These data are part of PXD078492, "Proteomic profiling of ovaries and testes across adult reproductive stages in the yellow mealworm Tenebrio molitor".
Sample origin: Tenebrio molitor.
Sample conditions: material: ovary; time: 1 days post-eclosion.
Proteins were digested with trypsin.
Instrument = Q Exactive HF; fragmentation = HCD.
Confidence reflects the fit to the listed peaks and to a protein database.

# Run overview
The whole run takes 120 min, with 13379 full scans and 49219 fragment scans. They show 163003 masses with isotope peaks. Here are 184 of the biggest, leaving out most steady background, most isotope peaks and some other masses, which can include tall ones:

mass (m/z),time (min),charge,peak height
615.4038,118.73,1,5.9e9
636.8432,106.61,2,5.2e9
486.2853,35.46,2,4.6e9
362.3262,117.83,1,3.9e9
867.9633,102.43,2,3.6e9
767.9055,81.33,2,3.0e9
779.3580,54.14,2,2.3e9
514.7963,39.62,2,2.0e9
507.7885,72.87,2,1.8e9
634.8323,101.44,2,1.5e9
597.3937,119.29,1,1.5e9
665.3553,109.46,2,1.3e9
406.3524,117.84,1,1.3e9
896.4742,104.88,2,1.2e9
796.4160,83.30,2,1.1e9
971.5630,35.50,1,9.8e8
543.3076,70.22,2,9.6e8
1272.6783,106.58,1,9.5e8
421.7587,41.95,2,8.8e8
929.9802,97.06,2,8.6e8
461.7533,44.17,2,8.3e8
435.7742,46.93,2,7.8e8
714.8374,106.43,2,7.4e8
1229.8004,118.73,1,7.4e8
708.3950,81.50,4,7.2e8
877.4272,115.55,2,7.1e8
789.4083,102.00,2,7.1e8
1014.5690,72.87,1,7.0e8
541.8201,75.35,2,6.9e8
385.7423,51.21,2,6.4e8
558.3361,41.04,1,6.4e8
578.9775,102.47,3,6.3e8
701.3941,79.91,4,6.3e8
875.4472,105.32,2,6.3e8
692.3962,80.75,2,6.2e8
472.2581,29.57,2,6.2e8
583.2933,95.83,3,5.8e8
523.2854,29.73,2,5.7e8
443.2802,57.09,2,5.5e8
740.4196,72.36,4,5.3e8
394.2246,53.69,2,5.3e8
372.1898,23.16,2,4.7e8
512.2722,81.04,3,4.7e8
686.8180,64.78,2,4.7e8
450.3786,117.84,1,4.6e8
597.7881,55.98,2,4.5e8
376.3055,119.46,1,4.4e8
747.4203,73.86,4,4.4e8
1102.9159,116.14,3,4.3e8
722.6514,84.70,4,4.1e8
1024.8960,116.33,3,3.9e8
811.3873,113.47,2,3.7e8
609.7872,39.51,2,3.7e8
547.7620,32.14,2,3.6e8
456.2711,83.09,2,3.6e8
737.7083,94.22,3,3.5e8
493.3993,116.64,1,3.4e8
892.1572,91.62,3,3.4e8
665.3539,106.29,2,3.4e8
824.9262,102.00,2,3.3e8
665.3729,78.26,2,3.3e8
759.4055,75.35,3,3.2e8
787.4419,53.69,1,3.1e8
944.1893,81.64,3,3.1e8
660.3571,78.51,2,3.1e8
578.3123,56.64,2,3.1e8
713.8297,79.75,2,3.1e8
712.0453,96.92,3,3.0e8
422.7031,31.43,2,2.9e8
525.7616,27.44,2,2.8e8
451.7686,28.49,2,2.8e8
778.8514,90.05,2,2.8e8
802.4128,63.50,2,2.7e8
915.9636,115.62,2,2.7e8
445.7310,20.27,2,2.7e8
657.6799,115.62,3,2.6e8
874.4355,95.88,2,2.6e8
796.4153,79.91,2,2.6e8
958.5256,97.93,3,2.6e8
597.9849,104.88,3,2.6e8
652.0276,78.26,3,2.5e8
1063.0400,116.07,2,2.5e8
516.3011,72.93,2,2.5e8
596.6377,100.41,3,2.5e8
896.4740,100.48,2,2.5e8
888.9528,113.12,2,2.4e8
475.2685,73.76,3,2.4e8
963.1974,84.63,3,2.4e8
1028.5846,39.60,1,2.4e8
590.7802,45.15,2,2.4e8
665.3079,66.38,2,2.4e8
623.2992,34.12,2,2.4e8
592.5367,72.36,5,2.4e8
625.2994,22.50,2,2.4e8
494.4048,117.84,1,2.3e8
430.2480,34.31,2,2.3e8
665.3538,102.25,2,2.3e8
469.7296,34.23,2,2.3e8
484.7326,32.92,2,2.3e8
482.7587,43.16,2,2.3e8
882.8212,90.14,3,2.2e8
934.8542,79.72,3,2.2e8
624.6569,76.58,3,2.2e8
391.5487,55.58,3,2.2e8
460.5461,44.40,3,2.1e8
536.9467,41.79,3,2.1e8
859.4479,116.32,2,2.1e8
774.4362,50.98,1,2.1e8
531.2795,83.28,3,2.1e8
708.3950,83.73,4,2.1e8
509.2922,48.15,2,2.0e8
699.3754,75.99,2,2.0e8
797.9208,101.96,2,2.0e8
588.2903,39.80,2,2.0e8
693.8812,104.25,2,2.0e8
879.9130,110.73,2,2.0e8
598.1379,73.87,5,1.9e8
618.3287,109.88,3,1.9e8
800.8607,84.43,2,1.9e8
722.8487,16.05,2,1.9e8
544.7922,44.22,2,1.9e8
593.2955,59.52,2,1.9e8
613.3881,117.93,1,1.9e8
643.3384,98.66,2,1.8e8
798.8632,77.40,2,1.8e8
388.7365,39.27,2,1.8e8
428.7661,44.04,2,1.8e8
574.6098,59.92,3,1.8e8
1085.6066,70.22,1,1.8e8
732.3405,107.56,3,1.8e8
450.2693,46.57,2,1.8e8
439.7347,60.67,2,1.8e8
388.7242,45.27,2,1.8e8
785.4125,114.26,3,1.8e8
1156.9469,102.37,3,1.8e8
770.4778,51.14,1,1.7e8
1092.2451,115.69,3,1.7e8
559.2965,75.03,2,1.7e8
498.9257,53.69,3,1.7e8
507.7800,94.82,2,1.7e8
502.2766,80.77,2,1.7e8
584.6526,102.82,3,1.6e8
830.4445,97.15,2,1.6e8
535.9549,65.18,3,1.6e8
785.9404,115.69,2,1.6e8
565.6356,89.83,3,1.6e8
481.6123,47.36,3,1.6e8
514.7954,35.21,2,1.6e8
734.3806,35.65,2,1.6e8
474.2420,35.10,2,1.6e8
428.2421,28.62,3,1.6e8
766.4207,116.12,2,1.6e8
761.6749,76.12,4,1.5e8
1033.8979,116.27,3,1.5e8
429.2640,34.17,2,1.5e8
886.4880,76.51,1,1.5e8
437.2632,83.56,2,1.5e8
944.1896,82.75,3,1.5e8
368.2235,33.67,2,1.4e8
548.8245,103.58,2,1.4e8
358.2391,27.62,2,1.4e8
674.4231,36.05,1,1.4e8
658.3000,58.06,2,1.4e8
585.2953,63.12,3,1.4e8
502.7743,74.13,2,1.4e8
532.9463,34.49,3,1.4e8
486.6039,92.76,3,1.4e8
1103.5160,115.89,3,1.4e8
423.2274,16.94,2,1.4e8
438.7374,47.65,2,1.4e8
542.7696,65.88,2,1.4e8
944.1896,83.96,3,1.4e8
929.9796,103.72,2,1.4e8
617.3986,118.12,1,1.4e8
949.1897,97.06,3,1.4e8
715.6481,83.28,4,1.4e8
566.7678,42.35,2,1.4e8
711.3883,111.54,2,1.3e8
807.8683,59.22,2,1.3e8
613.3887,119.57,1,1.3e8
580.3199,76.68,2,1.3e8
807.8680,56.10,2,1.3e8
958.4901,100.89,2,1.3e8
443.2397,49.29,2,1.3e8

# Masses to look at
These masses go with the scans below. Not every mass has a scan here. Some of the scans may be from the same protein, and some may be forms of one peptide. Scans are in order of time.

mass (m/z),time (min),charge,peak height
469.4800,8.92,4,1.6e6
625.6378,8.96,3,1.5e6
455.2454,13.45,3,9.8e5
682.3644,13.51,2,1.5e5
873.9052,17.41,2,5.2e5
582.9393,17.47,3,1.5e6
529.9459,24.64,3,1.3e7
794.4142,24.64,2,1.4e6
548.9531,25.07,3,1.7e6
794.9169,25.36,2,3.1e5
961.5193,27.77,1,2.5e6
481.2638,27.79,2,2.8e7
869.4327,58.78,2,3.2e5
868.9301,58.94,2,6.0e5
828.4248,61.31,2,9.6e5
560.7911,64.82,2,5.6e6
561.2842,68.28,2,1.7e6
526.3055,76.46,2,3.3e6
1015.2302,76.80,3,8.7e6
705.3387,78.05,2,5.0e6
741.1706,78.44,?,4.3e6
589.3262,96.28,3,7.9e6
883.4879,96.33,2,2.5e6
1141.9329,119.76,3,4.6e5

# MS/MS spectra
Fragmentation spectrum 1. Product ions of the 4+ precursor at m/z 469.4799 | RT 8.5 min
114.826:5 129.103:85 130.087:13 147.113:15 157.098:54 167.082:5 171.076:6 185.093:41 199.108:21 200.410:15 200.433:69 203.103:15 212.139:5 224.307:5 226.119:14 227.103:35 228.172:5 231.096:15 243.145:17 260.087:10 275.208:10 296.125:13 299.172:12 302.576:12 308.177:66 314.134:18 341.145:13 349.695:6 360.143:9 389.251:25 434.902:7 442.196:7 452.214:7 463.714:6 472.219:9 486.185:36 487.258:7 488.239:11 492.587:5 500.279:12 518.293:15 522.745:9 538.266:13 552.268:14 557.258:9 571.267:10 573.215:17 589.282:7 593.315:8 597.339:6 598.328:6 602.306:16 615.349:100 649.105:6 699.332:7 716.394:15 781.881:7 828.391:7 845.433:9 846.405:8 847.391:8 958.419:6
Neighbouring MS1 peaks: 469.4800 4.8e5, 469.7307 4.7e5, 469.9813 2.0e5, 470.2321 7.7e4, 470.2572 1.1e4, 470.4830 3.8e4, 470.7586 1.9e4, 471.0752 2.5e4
Top hit: SPESGDVKTEETPENKK
Reliability: 99%
From: Uncharacterized protein (GEV33_007306, A0A8J6HB07)
Peak labels: 147.113: y1 +K; 275.208: y2 +K; 389.251: y3 +N; 518.293: y4 +E; 615.349: y5 +P; 308.177: y5++; 716.394: y6 +T; 845.433: y7 +E; 538.266: y9++ +TE; 434.902: y11+++ +VK; 185.093: b2 +SP; 314.134: b3 +E; 573.215: b6 +SGD; 129.103: y1-H2O; 130.087: y1-NH3; 500.279: y4-H2O; 597.339: y5-H2O; 299.172: y5-H2O++; 349.695: y6-H2O++; 593.315: y10-H2O++; 167.082: b2-H2O; 296.125: b3-H2O; 157.098: a2; 199.108: int TP; 203.103: int TE-CO; 227.103: int PE; 228.172: int VK; 231.096: int TE; 243.145: int NK; 260.087: int SGD; 341.145: int PEN; 360.143: int TEE; 442.196: int TPEN; 486.185: int PESGD

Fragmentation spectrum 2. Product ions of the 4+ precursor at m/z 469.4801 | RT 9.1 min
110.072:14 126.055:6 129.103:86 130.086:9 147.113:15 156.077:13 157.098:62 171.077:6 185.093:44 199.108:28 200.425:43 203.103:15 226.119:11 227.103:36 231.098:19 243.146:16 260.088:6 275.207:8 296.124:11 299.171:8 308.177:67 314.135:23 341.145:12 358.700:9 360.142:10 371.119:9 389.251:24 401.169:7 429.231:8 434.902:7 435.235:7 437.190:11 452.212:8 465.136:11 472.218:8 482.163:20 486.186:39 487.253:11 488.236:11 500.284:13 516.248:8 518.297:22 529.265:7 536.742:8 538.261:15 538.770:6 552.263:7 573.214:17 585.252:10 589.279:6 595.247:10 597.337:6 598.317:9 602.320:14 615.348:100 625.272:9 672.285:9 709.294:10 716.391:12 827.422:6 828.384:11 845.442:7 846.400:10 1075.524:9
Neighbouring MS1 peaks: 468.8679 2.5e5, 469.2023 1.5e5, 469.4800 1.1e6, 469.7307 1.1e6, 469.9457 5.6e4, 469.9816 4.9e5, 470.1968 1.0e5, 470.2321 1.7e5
Same precursor as scan 1. Recurring here: scan 1's y3, y4, y5, y5++, y6, y7, y9++ and y11+++.
Top hit: SPESGDVKTEETPENKK
Reliability: 99%
From: Uncharacterized protein (GEV33_007306, A0A8J6HB07)
Peak labels: 147.113: y1 +K; 275.207: y2 +K; 389.251: y3 +N; 518.297: y4 +E; 615.348: y5 +P; 308.177: y5++; 716.391: y6 +T; 358.700: y6++; 845.442: y7 +E; 1075.524: y9 +TE; 538.261: y9++; 602.320: y10++ +K; 434.902: y11+++ +V; 185.093: b2 +SP; 314.135: b3 +E; 401.169: b4 +S; 573.214: b6 +GD; 672.285: b7 +V; 129.103: y1-H2O; 130.086: y1-NH3; 500.284: y4-H2O; 597.337: y5-H2O; 598.317: y5-NH3; 299.171: y5-H2O++; 827.422: y7-H2O; 529.265: y9-H2O++; 296.124: b3-H2O; 157.098: a2; 199.108: int TP; 203.103: int TE-CO; 227.103: int PE; 231.098: int TE; 243.146: int NK; 260.088: int SGD; 341.145: int PEN; 360.142: int TEE; 486.186: int PESGD; 488.236: int KTEE; 585.252: int PESGDV; 435.235: y11+++ isotope

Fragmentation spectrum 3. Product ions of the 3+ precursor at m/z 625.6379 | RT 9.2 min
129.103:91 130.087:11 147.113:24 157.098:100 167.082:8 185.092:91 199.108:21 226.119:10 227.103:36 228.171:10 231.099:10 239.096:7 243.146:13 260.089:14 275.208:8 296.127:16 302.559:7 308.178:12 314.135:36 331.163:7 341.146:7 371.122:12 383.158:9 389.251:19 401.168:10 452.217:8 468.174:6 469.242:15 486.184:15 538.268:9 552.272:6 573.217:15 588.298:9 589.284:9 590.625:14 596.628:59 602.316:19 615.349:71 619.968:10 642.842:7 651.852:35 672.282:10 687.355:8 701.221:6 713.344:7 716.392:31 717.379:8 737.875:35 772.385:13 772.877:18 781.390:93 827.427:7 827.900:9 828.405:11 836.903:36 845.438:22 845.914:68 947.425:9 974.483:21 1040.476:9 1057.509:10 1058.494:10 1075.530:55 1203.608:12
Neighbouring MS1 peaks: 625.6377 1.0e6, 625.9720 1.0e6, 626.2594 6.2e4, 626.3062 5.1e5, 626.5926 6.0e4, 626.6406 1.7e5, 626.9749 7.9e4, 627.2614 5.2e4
Same neutral mass as scan 2, in a different charge state and at about the same time. The peaks in common include that scan's y3, y5, y5++, y6, y7, y9, y9++ and y10++.
Top hit: SPESGDVKTEETPENKK
Reliability: 99%
From: Uncharacterized protein (GEV33_007306, A0A8J6HB07)
Peak labels: 147.113: y1 +K; 275.208: y2 +K; 389.251: y3 +N; 615.349: y5 +PE; 308.178: y5++; 716.392: y6 +T; 845.438: y7 +E; 974.483: y8 +E; 1075.530: y9 +T; 538.268: y9++; 602.316: y10++ +K; 651.852: y11++ +V; 737.875: y13++ +GD; 781.390: y14++ +S; 845.914: y15++ +E; 596.628: y16+++ +P; 185.092: b2 +SP; 314.135: b3 +E; 401.168: b4 +S; 573.217: b6 +GD; 672.282: b7 +V; 129.103: y1-H2O; 130.087: y1-NH3; 827.427: y7-H2O; 828.405: y7-NH3; 1057.509: y9-H2O; 1058.494: y9-NH3; 642.842: y11-H2O++; 772.385: y14-H2O++; 772.877: y14-NH3++; 836.903: y15-H2O++; 167.082: b2-H2O; 296.127: b3-H2O; 383.158: b4-H2O; 157.098: a2; 619.968: p-NH3+++; 199.108: int TP; 227.103: int PE; 228.171: int VK; 231.099: int TE; 243.146: int NK; 260.089: int SGD; 341.146: int PEN; 469.242: int PENK; 486.184: int PESGD

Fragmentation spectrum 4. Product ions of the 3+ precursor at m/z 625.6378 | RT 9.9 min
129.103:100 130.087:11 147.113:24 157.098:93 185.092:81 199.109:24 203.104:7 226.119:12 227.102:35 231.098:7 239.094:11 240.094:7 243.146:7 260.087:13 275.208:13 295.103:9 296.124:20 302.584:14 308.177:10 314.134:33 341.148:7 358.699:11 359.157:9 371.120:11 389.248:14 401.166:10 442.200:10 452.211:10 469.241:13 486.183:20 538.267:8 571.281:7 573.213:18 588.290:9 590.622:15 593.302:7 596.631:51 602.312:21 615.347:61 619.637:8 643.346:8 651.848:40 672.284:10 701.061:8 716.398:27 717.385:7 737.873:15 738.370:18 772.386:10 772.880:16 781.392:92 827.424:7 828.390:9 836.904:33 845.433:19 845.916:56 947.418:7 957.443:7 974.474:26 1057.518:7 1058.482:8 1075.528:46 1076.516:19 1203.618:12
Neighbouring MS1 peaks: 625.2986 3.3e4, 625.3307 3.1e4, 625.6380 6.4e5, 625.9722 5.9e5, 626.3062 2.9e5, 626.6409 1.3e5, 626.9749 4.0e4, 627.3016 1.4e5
Same neutral mass as scan 2, in a different charge state. The peaks in common include that scan's y5, y5++, y6, y6++, y7, y9, y9++ and y10++.
Top hit: SPESGDVKTEETPENKK
Reliability: 99%
From: Uncharacterized protein (GEV33_007306, A0A8J6HB07)
Peak labels: 147.113: y1 +K; 275.208: y2 +K; 389.248: y3 +N; 615.347: y5 +PE; 308.177: y5++; 716.398: y6 +T; 358.699: y6++; 845.433: y7 +E; 974.474: y8 +E; 1075.528: y9 +T; 538.267: y9++; 1203.618: y10 +K; 602.312: y10++; 651.848: y11++ +V; 737.873: y13++ +GD; 781.392: y14++ +S; 845.916: y15++ +E; 596.631: y16+++ +P; 185.092: b2 +SP; 314.134: b3 +E; 401.166: b4 +S; 573.213: b6 +GD; 672.284: b7 +V; 129.103: y1-H2O; 130.087: y1-NH3; 827.424: y7-H2O; 957.443: y8-NH3; 1057.518: y9-H2O; 593.302: y10-H2O++; 643.346: y11-NH3++; 772.386: y14-H2O++; 772.880: y14-NH3++; 836.904: y15-H2O++; 296.124: b3-H2O; 157.098: a2; 619.637: p-H2O+++; 199.109: int TP; 203.104: int TE-CO; 227.102: int PE; 231.098: int TE; 243.146: int NK; 260.087: int SGD; 341.148: int PEN; 359.157: int SGDV; 469.241: int PENK; 486.183: int PESGD; 738.370: y13++ isotope

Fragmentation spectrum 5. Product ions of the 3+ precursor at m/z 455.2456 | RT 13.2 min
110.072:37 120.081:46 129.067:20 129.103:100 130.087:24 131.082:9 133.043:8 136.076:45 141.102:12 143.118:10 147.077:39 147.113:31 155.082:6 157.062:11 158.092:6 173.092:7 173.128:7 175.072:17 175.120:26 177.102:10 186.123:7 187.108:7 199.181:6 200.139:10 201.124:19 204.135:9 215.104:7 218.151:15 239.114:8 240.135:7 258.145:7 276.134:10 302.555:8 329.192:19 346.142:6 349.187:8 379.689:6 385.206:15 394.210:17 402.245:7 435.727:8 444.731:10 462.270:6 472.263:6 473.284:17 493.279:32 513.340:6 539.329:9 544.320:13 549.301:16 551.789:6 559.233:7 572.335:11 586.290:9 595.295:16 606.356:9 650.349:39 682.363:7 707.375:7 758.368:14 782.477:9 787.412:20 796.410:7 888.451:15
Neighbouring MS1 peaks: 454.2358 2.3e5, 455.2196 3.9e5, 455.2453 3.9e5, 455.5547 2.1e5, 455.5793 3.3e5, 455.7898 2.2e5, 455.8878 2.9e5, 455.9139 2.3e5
Top hit: AKKEEGDIFQAK
Reliability: 90%
From: Large ribosomal subunit protein eL6 (GEV33_004685, A0A8J6LME8)
Peak labels: 147.113: y1 +K; 218.151: y2 +A; 493.279: y4 +FQ; 200.139: b2 +AK; 758.368: b7; 379.689: b7++; 129.103: y1-H2O; 130.087: y1-NH3; 201.124: y2-NH3; 682.363: p++; 120.081: imm F
Likely interfering peptide: SSSDVTHTSISSR [z=3] - 175.072: b2; 175.120: y1; 349.187: y3; 462.270: y4; 549.301: y5; 650.349: y6; 787.412: y7; 888.451: y8

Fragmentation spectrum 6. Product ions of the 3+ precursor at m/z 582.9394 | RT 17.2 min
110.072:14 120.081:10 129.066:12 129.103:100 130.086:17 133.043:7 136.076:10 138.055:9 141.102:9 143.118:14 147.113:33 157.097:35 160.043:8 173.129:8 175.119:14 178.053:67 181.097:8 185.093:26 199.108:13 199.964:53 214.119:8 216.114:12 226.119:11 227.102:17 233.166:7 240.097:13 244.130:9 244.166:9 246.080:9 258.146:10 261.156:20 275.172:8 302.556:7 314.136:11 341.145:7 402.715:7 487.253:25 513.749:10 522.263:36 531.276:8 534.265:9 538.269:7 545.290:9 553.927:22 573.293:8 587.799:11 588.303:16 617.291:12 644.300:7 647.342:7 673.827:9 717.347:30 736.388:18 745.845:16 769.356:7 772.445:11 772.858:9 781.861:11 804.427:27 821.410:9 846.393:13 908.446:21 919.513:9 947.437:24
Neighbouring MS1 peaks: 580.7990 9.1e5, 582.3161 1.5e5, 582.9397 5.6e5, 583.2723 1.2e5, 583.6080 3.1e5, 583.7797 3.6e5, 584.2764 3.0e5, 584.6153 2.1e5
Relative to scan 1, this peptide measures about 128.09 Da lighter. Shared peaks include scan 1's b2, b3 and y1. Moved by the same mass, divided by the ion's charge: scan 1's y3 to 261.156 (y2 here), y5 to 487.253 (y4 here), y5++ to 244.130 (y4++ here), y6 to 588.303 (y5 here), y7 to 717.347 (y6 here).
Top hit: SPESGDVKTEETPENK
Reliability: 99%
From: Uncharacterized protein (GEV33_007306, A0A8J6HB07)
Peak labels: 147.113: y1 +K; 261.156: y2 +N; 487.253: y4 +PE; 244.130: y4++; 588.303: y5 +T; 717.347: y6 +E; 846.393: y7 +E; 947.437: y8 +T; 538.269: y9++ +K; 587.799: y10++ +V; 673.827: y12++ +GD; 781.861: y14++ +ES; 553.927: y15+++ +P; 185.093: b2 +SP; 314.136: b3 +E; 129.103: y1-H2O; 130.086: y1-NH3; 772.858: y14-H2O++; 157.097: a2; 341.145: int PEN

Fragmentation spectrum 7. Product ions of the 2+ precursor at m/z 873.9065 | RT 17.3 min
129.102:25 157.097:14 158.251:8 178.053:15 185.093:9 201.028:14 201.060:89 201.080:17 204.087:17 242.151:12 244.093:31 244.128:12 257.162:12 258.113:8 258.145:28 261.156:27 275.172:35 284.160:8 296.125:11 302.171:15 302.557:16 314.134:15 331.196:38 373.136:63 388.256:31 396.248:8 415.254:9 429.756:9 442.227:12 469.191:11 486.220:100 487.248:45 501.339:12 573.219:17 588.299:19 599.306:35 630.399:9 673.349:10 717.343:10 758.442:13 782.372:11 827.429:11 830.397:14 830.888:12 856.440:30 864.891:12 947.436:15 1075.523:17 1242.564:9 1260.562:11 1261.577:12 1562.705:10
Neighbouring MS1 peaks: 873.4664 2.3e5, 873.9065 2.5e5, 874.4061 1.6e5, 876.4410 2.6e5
The same neutral mass as scan 6, at another charge and at about the same time. Recurring here: that scan's b2, b3, y2, y4, y5, y6 and y8.
Top hit: SPESGDVKTEETPENK
Reliability: 99%
From: Uncharacterized protein (GEV33_007306, A0A8J6HB07)
Peak labels: 261.156: y2 +NK; 487.248: y4 +PE; 588.299: y5 +T; 717.343: y6 +E; 947.436: y8 +TE; 1075.523: y9 +K; 1562.705: y14; 830.397: y15++ +P; 185.093: b2 +SP; 314.134: b3 +E; 573.219: b6 +SGD; 1260.562: b12; 129.102: y1-H2O; 244.128: y2-NH3; 296.125: b3-H2O; 782.372: b8-H2O; 1242.564: b12-H2O; 157.097: a2; 864.891: p-H2O++

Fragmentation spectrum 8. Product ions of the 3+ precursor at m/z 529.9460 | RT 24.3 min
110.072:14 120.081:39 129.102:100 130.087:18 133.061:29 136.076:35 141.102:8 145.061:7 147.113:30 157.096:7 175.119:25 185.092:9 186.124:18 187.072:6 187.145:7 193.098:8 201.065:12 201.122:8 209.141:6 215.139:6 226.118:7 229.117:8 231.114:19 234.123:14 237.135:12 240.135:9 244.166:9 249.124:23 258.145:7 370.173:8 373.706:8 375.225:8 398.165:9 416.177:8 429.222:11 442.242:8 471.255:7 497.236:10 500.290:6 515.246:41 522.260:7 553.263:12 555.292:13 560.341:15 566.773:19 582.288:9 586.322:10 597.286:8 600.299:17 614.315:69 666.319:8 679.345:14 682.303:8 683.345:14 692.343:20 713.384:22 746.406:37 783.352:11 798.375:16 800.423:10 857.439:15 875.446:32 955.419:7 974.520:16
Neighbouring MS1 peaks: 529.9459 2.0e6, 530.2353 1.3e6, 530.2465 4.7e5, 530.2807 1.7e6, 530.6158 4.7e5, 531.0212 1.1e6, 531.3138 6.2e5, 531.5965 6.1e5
Top hit: KGDDVVVEGEGKVEK
Reliability: 99%
From: Uncharacterized protein (GEV33_007306, A0A8J6HB07)
Peak labels: 147.113: y1 +K; 375.225: y3 +VE; 560.341: y5 +GK; 746.406: y7 +GE; 373.706: y7++; 875.446: y8 +E; 974.520: y9 +V; 186.124: b2 +KG; 416.177: b4 +DD; 515.246: b5 +V; 614.315: b6 +V; 713.384: b7 +V; 129.102: y1-H2O; 130.087: y1-NH3; 258.145: y2-H2O; 857.439: y8-H2O; 429.222: y8-H2O++; 398.165: b4-H2O; 497.236: b5-H2O; 249.124: b5-H2O++; 597.286: b6-NH3; 586.322: a6

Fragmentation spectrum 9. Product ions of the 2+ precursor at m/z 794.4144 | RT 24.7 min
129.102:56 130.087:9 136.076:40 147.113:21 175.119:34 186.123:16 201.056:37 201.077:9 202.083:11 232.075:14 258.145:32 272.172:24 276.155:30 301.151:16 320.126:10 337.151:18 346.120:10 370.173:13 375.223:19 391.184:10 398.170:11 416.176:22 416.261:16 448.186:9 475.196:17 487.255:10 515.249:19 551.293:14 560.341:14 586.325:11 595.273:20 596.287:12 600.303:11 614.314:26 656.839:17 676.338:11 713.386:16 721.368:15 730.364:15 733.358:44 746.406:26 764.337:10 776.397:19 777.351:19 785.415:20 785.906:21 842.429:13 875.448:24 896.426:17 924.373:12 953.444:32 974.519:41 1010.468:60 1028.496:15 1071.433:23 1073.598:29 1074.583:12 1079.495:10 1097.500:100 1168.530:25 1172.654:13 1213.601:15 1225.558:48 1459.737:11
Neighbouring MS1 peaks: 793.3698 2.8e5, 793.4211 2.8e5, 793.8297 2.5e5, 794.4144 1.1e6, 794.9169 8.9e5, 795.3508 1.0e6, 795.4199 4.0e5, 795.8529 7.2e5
The same neutral mass as scan 8, in a different charge state and at about the same time. Recurring here: scan 8's b6, b7, y1, y3, y5, y7, y8 and y9.
Top hit: KGDDVVVEGEGKVEK
Reliability: 99%
From: Uncharacterized protein (GEV33_007306, A0A8J6HB07)
Peak labels: 147.113: y1 +K; 276.155: y2 +E; 375.223: y3 +V; 560.341: y5 +GK; 746.406: y7 +GE; 875.448: y8 +E; 974.519: y9 +V; 1073.598: y10 +V; 1172.654: y11 +V; 1459.737: y14 +GDD; 730.364: y14++; 186.123: b2 +KG; 301.151: b3 +D; 416.176: b4 +D; 515.249: b5 +V; 614.314: b6 +V; 713.386: b7 +V; 842.429: b8 +E; 1028.496: b10 +GE; 1213.601: b12 +GK; 656.839: b13++ +V; 721.368: b14++ +E; 129.102: y1-H2O; 130.087: y1-NH3; 258.145: y2-H2O; 398.170: b4-H2O; 1010.468: b10-H2O; 487.255: a5; 586.325: a6; 785.415: p-H2O++; 785.906: p-NH3++

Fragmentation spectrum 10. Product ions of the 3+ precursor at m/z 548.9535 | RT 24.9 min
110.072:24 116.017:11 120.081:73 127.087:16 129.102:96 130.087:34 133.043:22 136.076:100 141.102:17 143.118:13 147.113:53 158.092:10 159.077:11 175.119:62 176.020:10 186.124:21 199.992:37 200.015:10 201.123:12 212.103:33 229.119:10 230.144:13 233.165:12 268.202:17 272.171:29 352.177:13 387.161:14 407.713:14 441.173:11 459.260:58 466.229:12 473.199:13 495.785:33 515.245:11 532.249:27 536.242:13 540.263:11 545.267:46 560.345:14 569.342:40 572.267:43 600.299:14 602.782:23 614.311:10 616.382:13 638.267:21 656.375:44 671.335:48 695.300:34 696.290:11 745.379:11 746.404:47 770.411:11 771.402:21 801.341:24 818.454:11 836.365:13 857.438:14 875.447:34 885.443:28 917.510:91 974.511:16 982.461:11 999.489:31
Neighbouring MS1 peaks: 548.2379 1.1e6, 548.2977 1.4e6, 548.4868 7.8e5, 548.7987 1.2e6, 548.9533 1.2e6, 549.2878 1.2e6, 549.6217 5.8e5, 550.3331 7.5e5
Top hit: [+57.0215]-KGDDVVVEGEGKVEK
Reliability: 25%
Lower-ranked matches: K[+57.0215]GDDVVVEGEGKVEK (prob. 20%); KGD[+57.0215]DVVVEGEGKVEK (prob. 15%); KGDD[+57.0215]VVVEGEGKVEK (prob. 15%); something else (prob. 25%)
Positional isomers that this scan does not fully resolve.
From: Uncharacterized protein (GEV33_007306, A0A8J6HB07), if the peptide is right
Peak labels under the best match: 147.113: y1 +K; 560.345: y5; 746.404: y7 +GE; 875.447: y8 +E; 974.511: y9 +V; 186.124: b1 +[+57.0215]-K; 473.199: b4 +GDD; 572.267: b5 +V; 671.335: b6 +V; 770.411: b7 +V; 129.102: y1-H2O; 130.087: y1-NH3; 857.438: y8-H2O

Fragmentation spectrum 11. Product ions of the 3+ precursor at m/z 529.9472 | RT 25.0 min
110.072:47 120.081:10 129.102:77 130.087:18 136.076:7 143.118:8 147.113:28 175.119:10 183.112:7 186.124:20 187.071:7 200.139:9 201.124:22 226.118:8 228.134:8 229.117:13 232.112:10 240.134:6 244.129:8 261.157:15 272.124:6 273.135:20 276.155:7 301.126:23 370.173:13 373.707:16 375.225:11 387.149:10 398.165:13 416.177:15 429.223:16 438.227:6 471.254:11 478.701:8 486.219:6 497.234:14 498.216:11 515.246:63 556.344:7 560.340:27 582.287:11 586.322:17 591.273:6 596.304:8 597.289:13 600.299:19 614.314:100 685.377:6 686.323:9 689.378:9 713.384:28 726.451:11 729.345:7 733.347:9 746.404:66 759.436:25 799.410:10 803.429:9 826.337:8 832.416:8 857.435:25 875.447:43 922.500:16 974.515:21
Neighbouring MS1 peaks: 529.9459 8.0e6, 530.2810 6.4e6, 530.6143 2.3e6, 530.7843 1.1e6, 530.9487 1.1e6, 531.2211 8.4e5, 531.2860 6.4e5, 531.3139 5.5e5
Same precursor as scan 8. The peaks in common include scan 8's b7, y1, y3, y5, y7, y7++, y8 and y9.
Top hit: KGDDVVVEGEGKVEK
Reliability: 99%
From: Uncharacterized protein (GEV33_007306, A0A8J6HB07)
Peak labels: 147.113: y1 +K; 276.155: y2 +E; 375.225: y3 +V; 560.340: y5 +GK; 689.378: y6 +E; 746.404: y7 +G; 373.707: y7++; 875.447: y8 +E; 438.227: y8++; 974.515: y9 +V; 186.124: b2 +KG; 416.177: b4 +DD; 515.246: b5 +V; 614.314: b6 +V; 713.384: b7 +V; 129.102: y1-H2O; 130.087: y1-NH3; 857.435: y8-H2O; 429.223: y8-H2O++; 398.165: b4-H2O; 497.234: b5-H2O; 498.216: b5-NH3; 596.304: b6-H2O; 597.289: b6-NH3; 586.322: a6; 187.071: int EG; 201.124: int VE-CO; 229.117: int VE; 387.149: int GDDV

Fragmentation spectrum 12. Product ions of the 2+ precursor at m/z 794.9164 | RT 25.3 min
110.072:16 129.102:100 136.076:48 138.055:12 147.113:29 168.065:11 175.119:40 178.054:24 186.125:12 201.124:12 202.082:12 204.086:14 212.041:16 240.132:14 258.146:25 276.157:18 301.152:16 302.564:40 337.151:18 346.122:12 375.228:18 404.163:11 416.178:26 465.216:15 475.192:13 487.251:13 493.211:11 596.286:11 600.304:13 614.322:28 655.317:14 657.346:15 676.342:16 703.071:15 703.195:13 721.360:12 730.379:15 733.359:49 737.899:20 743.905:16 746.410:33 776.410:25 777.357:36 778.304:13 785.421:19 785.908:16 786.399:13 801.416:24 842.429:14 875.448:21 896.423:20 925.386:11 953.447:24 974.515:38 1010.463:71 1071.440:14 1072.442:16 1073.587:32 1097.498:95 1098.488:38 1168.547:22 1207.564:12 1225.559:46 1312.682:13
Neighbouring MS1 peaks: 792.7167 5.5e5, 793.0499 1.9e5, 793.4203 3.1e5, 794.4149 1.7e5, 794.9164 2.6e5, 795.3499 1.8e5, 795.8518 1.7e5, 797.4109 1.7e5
Top hit: KGDDVVVEGEGKVEK selected as M+1
Reliability: 99%
From: Uncharacterized protein (GEV33_007306, A0A8J6HB07)
Peak labels: 147.113: y1 +K; 276.157: y2 +E; 375.228: y3 +V; 746.410: y7; 875.448: y8 +E; 974.515: y9 +V; 1073.587: y10 +V; 730.379: y14++; 186.125: b2 +KG; 301.152: b3 +D; 416.178: b4 +D; 614.322: b6 +VV; 842.429: b8 +VE; 1312.682: b13; 721.360: b14++ +E; 129.102: y1-H2O; 258.146: y2-H2O; 1010.463: b10-H2O; 785.421: p-H2O++; 785.908: p-NH3++

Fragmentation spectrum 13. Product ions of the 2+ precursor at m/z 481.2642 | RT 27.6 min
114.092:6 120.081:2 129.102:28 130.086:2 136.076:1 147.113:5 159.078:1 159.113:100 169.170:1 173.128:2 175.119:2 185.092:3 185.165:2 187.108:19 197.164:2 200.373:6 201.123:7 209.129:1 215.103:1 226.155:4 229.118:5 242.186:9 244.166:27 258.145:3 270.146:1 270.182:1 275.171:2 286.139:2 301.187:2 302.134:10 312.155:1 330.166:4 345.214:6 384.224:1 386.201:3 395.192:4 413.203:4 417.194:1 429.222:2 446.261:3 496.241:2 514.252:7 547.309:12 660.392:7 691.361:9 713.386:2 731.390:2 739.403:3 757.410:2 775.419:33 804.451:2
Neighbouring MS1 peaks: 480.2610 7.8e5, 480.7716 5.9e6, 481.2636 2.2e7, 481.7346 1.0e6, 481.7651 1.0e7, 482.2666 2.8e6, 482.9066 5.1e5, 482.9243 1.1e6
Top hit: SVDITTTPK
Reliability: 99%
From: Uncharacterized protein (GEV33_007306, A0A8J6HB07)
Peak labels: 147.113: y1 +K; 244.166: y2 +P; 345.214: y3 +T; 446.261: y4 +T; 547.309: y5 +T; 660.392: y6 +I; 775.419: y7 +D; 187.108: b2 +SV; 302.134: b3 +D; 129.102: y1-H2O; 130.086: y1-NH3; 226.155: y2-H2O; 757.410: y7-H2O; 159.113: a2; 201.123: int DI-CO; 215.103: int VD; 229.118: int DI; 312.155: int DIT-H2O; 330.166: int DIT

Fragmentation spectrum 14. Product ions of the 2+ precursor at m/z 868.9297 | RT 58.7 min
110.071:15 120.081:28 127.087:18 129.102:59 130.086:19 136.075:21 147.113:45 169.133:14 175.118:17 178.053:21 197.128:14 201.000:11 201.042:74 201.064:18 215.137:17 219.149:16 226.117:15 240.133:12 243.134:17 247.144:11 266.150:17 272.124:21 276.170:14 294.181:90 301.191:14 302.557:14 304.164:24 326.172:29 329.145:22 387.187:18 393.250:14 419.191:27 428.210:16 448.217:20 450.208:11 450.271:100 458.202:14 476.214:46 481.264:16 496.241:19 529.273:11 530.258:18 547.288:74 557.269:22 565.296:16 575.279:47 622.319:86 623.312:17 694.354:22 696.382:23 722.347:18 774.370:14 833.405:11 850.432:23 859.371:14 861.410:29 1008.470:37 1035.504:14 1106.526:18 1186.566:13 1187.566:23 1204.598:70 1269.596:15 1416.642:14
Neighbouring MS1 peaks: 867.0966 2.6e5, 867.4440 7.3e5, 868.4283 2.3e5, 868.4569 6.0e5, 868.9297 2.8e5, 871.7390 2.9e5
Top hit: ELTSTPVFSGNEQAQK selected as M+1
Reliability: 90%
From: PCI domain-containing protein (GEV33_012957, A0A8J6H8U5)
Peak labels: 147.113: y1 +K; 774.370: y7; 861.410: y8 +S; 1008.470: y9 +F; 1204.598: y11 +PV; 243.134: b2 +EL; 129.102: y1-H2O; 130.086: y1-NH3; 1186.566: y11-H2O; 1187.566: y11-NH3; 326.172: b3-H2O; 215.137: a2; 329.145: int EQA; 387.187: int TSTP; 120.081: imm F

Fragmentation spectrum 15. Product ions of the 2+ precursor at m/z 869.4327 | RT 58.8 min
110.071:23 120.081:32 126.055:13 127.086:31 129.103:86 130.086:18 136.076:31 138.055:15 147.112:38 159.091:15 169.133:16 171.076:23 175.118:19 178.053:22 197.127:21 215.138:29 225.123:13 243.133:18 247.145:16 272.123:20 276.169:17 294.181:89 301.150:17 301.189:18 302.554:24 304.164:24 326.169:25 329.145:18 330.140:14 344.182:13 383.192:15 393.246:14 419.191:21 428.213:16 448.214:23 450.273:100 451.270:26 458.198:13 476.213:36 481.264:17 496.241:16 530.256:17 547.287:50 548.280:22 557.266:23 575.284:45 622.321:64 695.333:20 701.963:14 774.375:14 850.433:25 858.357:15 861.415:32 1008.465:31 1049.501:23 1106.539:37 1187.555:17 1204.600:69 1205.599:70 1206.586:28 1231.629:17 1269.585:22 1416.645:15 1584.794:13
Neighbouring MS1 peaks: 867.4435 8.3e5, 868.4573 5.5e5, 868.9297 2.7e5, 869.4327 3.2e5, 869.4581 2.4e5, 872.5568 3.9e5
Top hit: ELTSTPVFSGNEQAQK selected as M+2
Reliability: 90%
From: PCI domain-containing protein (GEV33_012957, A0A8J6H8U5)
Peak labels: 147.112: y1 +K; 774.375: y7; 861.415: y8 +S; 1008.465: y9 +F; 1204.600: y11 +PV; 243.133: b2 +EL; 344.182: b3 +T; 129.103: y1-H2O; 130.086: y1-NH3; 1187.555: y11-NH3; 225.123: b2-H2O; 326.169: b3-H2O; 215.138: a2; 329.145: int EQA; 120.081: imm F; 1205.599: y11 isotope

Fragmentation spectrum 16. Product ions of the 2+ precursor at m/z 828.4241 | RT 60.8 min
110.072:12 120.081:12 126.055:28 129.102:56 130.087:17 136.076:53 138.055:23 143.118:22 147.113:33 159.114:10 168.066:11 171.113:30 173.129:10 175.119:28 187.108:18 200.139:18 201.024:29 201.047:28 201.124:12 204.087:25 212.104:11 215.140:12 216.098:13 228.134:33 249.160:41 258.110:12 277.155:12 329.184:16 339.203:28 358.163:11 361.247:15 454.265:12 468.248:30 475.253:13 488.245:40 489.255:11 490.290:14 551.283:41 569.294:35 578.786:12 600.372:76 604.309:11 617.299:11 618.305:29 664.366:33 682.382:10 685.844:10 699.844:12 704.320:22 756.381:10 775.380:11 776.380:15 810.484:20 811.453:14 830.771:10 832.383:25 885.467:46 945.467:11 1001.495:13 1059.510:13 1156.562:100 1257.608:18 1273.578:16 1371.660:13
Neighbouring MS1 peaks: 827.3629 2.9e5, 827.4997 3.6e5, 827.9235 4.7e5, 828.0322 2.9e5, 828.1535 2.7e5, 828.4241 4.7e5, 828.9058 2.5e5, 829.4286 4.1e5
Top hit: AVLNTPNIQSEPSER selected as M+1
Reliability: 99%
From: PCI domain-containing protein (GEV33_012957, A0A8J6H8U5)
Peak labels: 175.119: y1 +R; 488.245: y4 +PSE; 617.299: y5 +E; 704.320: y6 +S; 832.383: y7 +Q; 945.467: y8 +I; 1059.510: y9 +N; 1156.562: y10 +P; 578.786: y10++; 1257.608: y11 +T; 1371.660: y12 +N; 171.113: b2 +AV; 143.118: a2; 329.184: int LNT; 618.305: y5 isotope

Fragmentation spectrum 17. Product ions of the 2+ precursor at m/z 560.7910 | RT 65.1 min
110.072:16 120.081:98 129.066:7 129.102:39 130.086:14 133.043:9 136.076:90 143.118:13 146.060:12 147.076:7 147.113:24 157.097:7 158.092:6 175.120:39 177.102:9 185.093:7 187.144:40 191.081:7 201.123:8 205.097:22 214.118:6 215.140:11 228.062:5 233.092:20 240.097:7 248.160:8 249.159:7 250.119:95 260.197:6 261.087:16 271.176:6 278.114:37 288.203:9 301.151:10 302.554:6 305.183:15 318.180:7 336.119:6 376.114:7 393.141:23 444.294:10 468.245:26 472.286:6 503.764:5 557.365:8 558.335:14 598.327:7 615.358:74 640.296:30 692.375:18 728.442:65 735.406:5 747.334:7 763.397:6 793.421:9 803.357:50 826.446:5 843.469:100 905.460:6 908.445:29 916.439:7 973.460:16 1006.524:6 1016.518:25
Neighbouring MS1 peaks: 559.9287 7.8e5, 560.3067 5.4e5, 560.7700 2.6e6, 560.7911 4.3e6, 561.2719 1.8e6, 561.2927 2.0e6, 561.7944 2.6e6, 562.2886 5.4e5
Top hit: NYDLGNGVLR
Reliability: 99%
From: Large ribosomal subunit protein eL6 (GEV33_004685, A0A8J6LME8)
Peak labels: 175.120: y1 +R; 288.203: y2 +L; 444.294: y4 +GV; 558.335: y5 +N; 615.358: y6 +G; 728.442: y7 +L; 843.469: y8 +D; 1006.524: y9 +Y; 278.114: b2 +NY; 393.141: b3 +D; 158.092: y1-NH3; 271.176: y2-NH3; 598.327: y6-NH3; 826.446: y8-NH3; 261.087: b2-NH3; 376.114: b3-NH3; 250.119: a2; 129.102: int GV-CO; 157.097: int GV; 136.076: imm Y
Likely interfering peptide: FGIYGDYGTK [z=2] - 147.113: y1; 205.097: b2; 248.160: y2; 305.183: y3; 318.180: b3; 468.245: y4; 640.296: y6; 803.357: y7; 916.439: y8; 973.460: y9

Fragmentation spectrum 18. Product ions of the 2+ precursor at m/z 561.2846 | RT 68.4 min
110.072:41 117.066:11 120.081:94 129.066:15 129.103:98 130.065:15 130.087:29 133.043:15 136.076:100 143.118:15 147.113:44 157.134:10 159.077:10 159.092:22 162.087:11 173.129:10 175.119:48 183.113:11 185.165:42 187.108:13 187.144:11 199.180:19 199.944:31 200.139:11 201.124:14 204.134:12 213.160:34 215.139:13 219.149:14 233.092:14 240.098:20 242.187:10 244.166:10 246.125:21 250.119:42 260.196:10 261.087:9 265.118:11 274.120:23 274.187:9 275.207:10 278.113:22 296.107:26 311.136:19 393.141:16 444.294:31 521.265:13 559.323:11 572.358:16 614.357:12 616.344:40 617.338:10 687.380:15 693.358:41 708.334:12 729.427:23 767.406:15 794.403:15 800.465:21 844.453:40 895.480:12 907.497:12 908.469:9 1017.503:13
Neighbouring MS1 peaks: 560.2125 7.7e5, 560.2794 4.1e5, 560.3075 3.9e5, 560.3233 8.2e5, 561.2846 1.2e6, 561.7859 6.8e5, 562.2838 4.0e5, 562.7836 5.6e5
Relative to scan 17, this peptide measures about 0.99 Da heavier. Recurring here: that scan's b2, b3, y1 and y4. Shifted by that mass: that scan's y5 to 559.323, y6 to 616.344, y7 to 729.427, y8 to 844.453.
Top hit: NYDLGN[+0.9840]GVLR
Reliability: 98%
From: Large ribosomal subunit protein eL6 (GEV33_004685, A0A8J6LME8)
Peak labels: 175.119: y1 +R; 444.294: y4 +GVL; 559.323: y5 +N[+0.9840]; 616.344: y6 +G; 729.427: y7 +L; 844.453: y8 +D; 278.113: b2 +NY; 393.141: b3 +D; 261.087: b2-NH3; 250.119: a2; 136.076: imm Y

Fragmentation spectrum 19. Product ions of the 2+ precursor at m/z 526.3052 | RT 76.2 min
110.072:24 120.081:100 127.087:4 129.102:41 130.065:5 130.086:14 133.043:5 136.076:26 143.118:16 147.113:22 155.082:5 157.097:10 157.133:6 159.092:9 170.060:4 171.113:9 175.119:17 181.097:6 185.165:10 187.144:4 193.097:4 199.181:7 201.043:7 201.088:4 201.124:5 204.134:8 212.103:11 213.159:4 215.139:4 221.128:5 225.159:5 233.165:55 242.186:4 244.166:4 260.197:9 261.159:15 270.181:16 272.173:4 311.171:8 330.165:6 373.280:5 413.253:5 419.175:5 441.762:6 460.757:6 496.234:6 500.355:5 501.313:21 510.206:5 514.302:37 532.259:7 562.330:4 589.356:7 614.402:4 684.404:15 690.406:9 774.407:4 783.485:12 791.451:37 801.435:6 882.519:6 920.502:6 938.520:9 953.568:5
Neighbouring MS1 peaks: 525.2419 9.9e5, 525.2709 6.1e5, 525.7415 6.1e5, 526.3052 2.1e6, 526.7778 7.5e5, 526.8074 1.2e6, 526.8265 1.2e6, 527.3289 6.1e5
Top hit: LFTTSELIK
Reliability: 99%
From: PCI domain-containing protein (GEV33_012957, A0A8J6H8U5)
Peak labels: 147.113: y1 +K; 260.197: y2 +I; 373.280: y3 +L; 589.356: y5 +SE; 690.406: y6 +T; 791.451: y7 +T; 938.520: y8 +F; 261.159: b2 +LF; 129.102: y1-H2O; 130.086: y1-NH3; 242.186: y2-H2O; 920.502: y8-H2O; 460.757: y8-H2O++; 774.407: b7-H2O; 233.165: a2; 330.165: int SEL; 419.175: int TTSE; 120.081: imm F

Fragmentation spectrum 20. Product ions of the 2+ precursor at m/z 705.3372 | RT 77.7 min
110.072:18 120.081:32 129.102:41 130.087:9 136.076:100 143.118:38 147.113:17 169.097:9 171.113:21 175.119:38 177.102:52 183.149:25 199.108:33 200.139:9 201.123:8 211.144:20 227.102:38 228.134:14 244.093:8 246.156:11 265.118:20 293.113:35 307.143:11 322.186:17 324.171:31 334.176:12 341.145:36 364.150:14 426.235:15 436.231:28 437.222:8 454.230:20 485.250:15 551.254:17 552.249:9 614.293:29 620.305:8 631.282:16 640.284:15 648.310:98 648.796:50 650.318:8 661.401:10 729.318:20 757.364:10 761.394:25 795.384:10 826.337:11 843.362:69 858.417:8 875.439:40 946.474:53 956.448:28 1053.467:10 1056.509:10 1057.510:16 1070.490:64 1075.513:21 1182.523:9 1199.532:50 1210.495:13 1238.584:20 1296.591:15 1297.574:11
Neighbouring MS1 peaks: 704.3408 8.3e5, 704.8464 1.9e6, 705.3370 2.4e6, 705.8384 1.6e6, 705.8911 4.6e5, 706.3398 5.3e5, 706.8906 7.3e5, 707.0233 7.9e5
Top hit: LPENINDEYFR
Reliability: 99%
From: Large ribosomal subunit protein eL6 (GEV33_004685, A0A8J6LME8)
Peak labels: 175.119: y1 +R; 322.186: y2 +F; 485.250: y3 +Y; 614.293: y4 +E; 729.318: y5 +D; 843.362: y6 +N; 956.448: y7 +I; 1070.490: y8 +N; 1199.532: y9 +E; 1296.591: y10 +P; 648.796: y10++; 211.144: b2 +LP; 454.230: b4 +EN; 826.337: y6-NH3; 1053.467: y8-NH3; 640.284: y10-NH3++; 183.149: a2; 426.235: a4; 199.108: int PE-CO; 200.139: int NI-CO; 227.102: int PE; 228.134: int NI; 244.093: int EN; 265.118: int EY-CO; 293.113: int EY; 341.145: int PEN; 120.081: imm F; 136.076: imm Y

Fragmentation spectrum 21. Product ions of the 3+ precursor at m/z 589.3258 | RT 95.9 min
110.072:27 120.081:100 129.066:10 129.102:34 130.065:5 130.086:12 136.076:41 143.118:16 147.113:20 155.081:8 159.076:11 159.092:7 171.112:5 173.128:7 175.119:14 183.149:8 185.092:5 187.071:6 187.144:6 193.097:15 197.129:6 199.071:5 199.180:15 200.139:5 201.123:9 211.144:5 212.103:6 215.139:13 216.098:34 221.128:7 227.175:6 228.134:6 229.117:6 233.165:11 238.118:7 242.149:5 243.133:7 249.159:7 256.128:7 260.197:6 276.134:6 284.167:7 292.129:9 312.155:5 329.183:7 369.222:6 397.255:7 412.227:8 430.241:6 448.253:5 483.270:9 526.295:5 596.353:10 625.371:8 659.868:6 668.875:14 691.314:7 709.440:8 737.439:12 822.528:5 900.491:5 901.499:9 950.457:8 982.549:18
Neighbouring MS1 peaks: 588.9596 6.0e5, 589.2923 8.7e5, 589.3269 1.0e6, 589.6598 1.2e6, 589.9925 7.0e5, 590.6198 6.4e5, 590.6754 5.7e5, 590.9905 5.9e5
Top hit: TNLTPGTVC[+57.0215]ILLAGAHK
Reliability: 99%
From: Large ribosomal subunit protein eL6 (GEV33_004685, A0A8J6LME8)
Peak labels: 147.113: y1 +K; 284.167: y2 +H; 412.227: y4 +GA; 483.270: y5 +A; 596.353: y6 +L; 709.440: y7 +L; 822.528: y8 +I; 982.549: y9 +C[+57.0215]; 668.875: y13++; 216.098: b2 +TN; 329.183: b3 +L; 129.102: y1-H2O; 130.086: y1-NH3; 659.868: y13-H2O++; 199.071: b2-NH3; 312.155: b3-NH3; 238.118: int TPG-H2O; 242.149: int LAG; 256.128: int TPG; 110.072: imm H

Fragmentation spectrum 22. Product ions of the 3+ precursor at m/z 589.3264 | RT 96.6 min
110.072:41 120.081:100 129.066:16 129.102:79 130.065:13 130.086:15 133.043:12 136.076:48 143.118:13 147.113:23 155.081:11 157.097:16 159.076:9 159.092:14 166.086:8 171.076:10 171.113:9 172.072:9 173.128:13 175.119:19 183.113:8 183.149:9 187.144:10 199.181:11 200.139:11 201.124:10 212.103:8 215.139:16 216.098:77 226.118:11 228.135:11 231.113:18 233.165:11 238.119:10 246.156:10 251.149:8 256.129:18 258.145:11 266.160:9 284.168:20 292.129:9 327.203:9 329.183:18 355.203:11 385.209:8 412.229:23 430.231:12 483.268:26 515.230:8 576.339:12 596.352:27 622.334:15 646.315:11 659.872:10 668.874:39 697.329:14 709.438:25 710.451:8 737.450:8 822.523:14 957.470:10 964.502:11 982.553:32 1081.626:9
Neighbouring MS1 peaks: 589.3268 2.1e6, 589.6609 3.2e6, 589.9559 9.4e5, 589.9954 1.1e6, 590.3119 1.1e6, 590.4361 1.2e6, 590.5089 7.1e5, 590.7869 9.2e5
Same precursor as scan 21. The peaks in common include scan 21's y2, y4, y5, y6, y7, y8, y9 and y13++.
Top hit: TNLTPGTVC[+57.0215]ILLAGAHK
Reliability: 99%
From: Large ribosomal subunit protein eL6 (GEV33_004685, A0A8J6LME8)
Peak labels: 147.113: y1 +K; 284.168: y2 +H; 412.229: y4 +GA; 483.268: y5 +A; 596.352: y6 +L; 709.438: y7 +L; 822.523: y8 +I; 982.553: y9 +C[+57.0215]; 1081.626: y10 +V; 668.874: y13++ +PGT; 216.098: b2 +TN; 329.183: b3 +L; 430.231: b4 +T; 129.102: y1-H2O; 130.086: y1-NH3; 266.160: y2-H2O; 659.872: y13-H2O++; 238.119: int TPG-H2O; 256.129: int TPG; 258.145: int GTV; 515.230: int PGTVC[+57.0215]; 110.072: imm H; 133.043: imm C(cam)

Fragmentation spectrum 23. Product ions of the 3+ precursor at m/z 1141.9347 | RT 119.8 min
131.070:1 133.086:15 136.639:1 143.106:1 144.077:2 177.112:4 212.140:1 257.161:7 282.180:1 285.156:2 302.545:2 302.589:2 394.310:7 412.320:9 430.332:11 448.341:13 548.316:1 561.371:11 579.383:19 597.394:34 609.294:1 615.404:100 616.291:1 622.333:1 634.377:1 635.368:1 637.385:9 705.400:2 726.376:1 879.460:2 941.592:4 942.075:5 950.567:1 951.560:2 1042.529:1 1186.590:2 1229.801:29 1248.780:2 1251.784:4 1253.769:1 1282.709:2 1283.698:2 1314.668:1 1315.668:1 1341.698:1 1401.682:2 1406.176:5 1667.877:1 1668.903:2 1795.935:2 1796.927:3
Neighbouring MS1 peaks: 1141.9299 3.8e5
Top hit: unassigned

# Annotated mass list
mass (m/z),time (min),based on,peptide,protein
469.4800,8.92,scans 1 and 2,SPESGDVKTEETPENKK,Uncharacterized protein (A0A8J6HB07)
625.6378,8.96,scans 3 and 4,SPESGDVKTEETPENKK,Uncharacterized protein (A0A8J6HB07)
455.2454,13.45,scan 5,AKKEEGDIFQAK,Large ribosomal subunit protein eL6 (A0A8J6LME8)
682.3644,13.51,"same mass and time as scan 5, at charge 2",AKKEEGDIFQAK,Large ribosomal subunit protein eL6 (A0A8J6LME8)
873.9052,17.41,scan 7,SPESGDVKTEETPENK,Uncharacterized protein (A0A8J6HB07)
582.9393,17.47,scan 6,SPESGDVKTEETPENK,Uncharacterized protein (A0A8J6HB07)
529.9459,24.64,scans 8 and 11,KGDDVVVEGEGKVEK,Uncharacterized protein (A0A8J6HB07)
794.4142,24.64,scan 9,KGDDVVVEGEGKVEK,Uncharacterized protein (A0A8J6HB07)
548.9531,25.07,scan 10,[+57.0215]-KGDDVVVEGEGKVEK (only a guess),"Uncharacterized protein (A0A8J6HB07), if the peptide is right"
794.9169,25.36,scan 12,KGDDVVVEGEGKVEK selected as M+1,Uncharacterized protein (A0A8J6HB07)
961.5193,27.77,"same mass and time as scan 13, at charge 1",SVDITTTPK,Uncharacterized protein (A0A8J6HB07)
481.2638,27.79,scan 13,SVDITTTPK,Uncharacterized protein (A0A8J6HB07)
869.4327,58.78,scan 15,ELTSTPVFSGNEQAQK selected as M+2,PCI domain-containing protein (A0A8J6H8U5)
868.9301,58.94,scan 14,ELTSTPVFSGNEQAQK selected as M+1,PCI domain-containing protein (A0A8J6H8U5)
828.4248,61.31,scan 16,AVLNTPNIQSEPSER selected as M+1,PCI domain-containing protein (A0A8J6H8U5)
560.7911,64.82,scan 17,NYDLGNGVLR,Large ribosomal subunit protein eL6 (A0A8J6LME8)
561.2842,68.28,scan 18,NYDLGN[+0.9840]GVLR,Large ribosomal subunit protein eL6 (A0A8J6LME8)
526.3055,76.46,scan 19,LFTTSELIK,PCI domain-containing protein (A0A8J6H8U5)
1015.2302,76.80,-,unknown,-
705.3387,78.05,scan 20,LPENINDEYFR,Large ribosomal subunit protein eL6 (A0A8J6LME8)
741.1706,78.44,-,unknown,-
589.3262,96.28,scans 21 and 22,TNLTPGTVC[+57.0215]ILLAGAHK,Large ribosomal subunit protein eL6 (A0A8J6LME8)
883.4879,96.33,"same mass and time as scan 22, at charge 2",TNLTPGTVC[+57.0215]ILLAGAHK,Large ribosomal subunit protein eL6 (A0A8J6LME8)
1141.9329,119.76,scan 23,unknown,-

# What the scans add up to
- Scans 1, 2, 3, 4, 6, 7, 8, 9, 11, 12 and 13: 4 peptides of Uncharacterized protein (GEV33_007306, A0A8J6HB07). These scans cover residues 9-32 and 201-217 of its 409 residues. Scan 10 may belong here too.
- Scans 5, 17, 18, 20, 21 and 22: 4 peptides of Large ribosomal subunit protein eL6 (GEV33_004685, A0A8J6LME8). These scans cover residues 788-797, 877-893, 943-953 and 960-971 of its 1026 residues.
- Scans 14, 15, 16 and 19: 3 peptides of PCI domain-containing protein (GEV33_012957, A0A8J6H8U5). These scans cover residues 247-261, 306-314 and 325-340 of its 941 residues.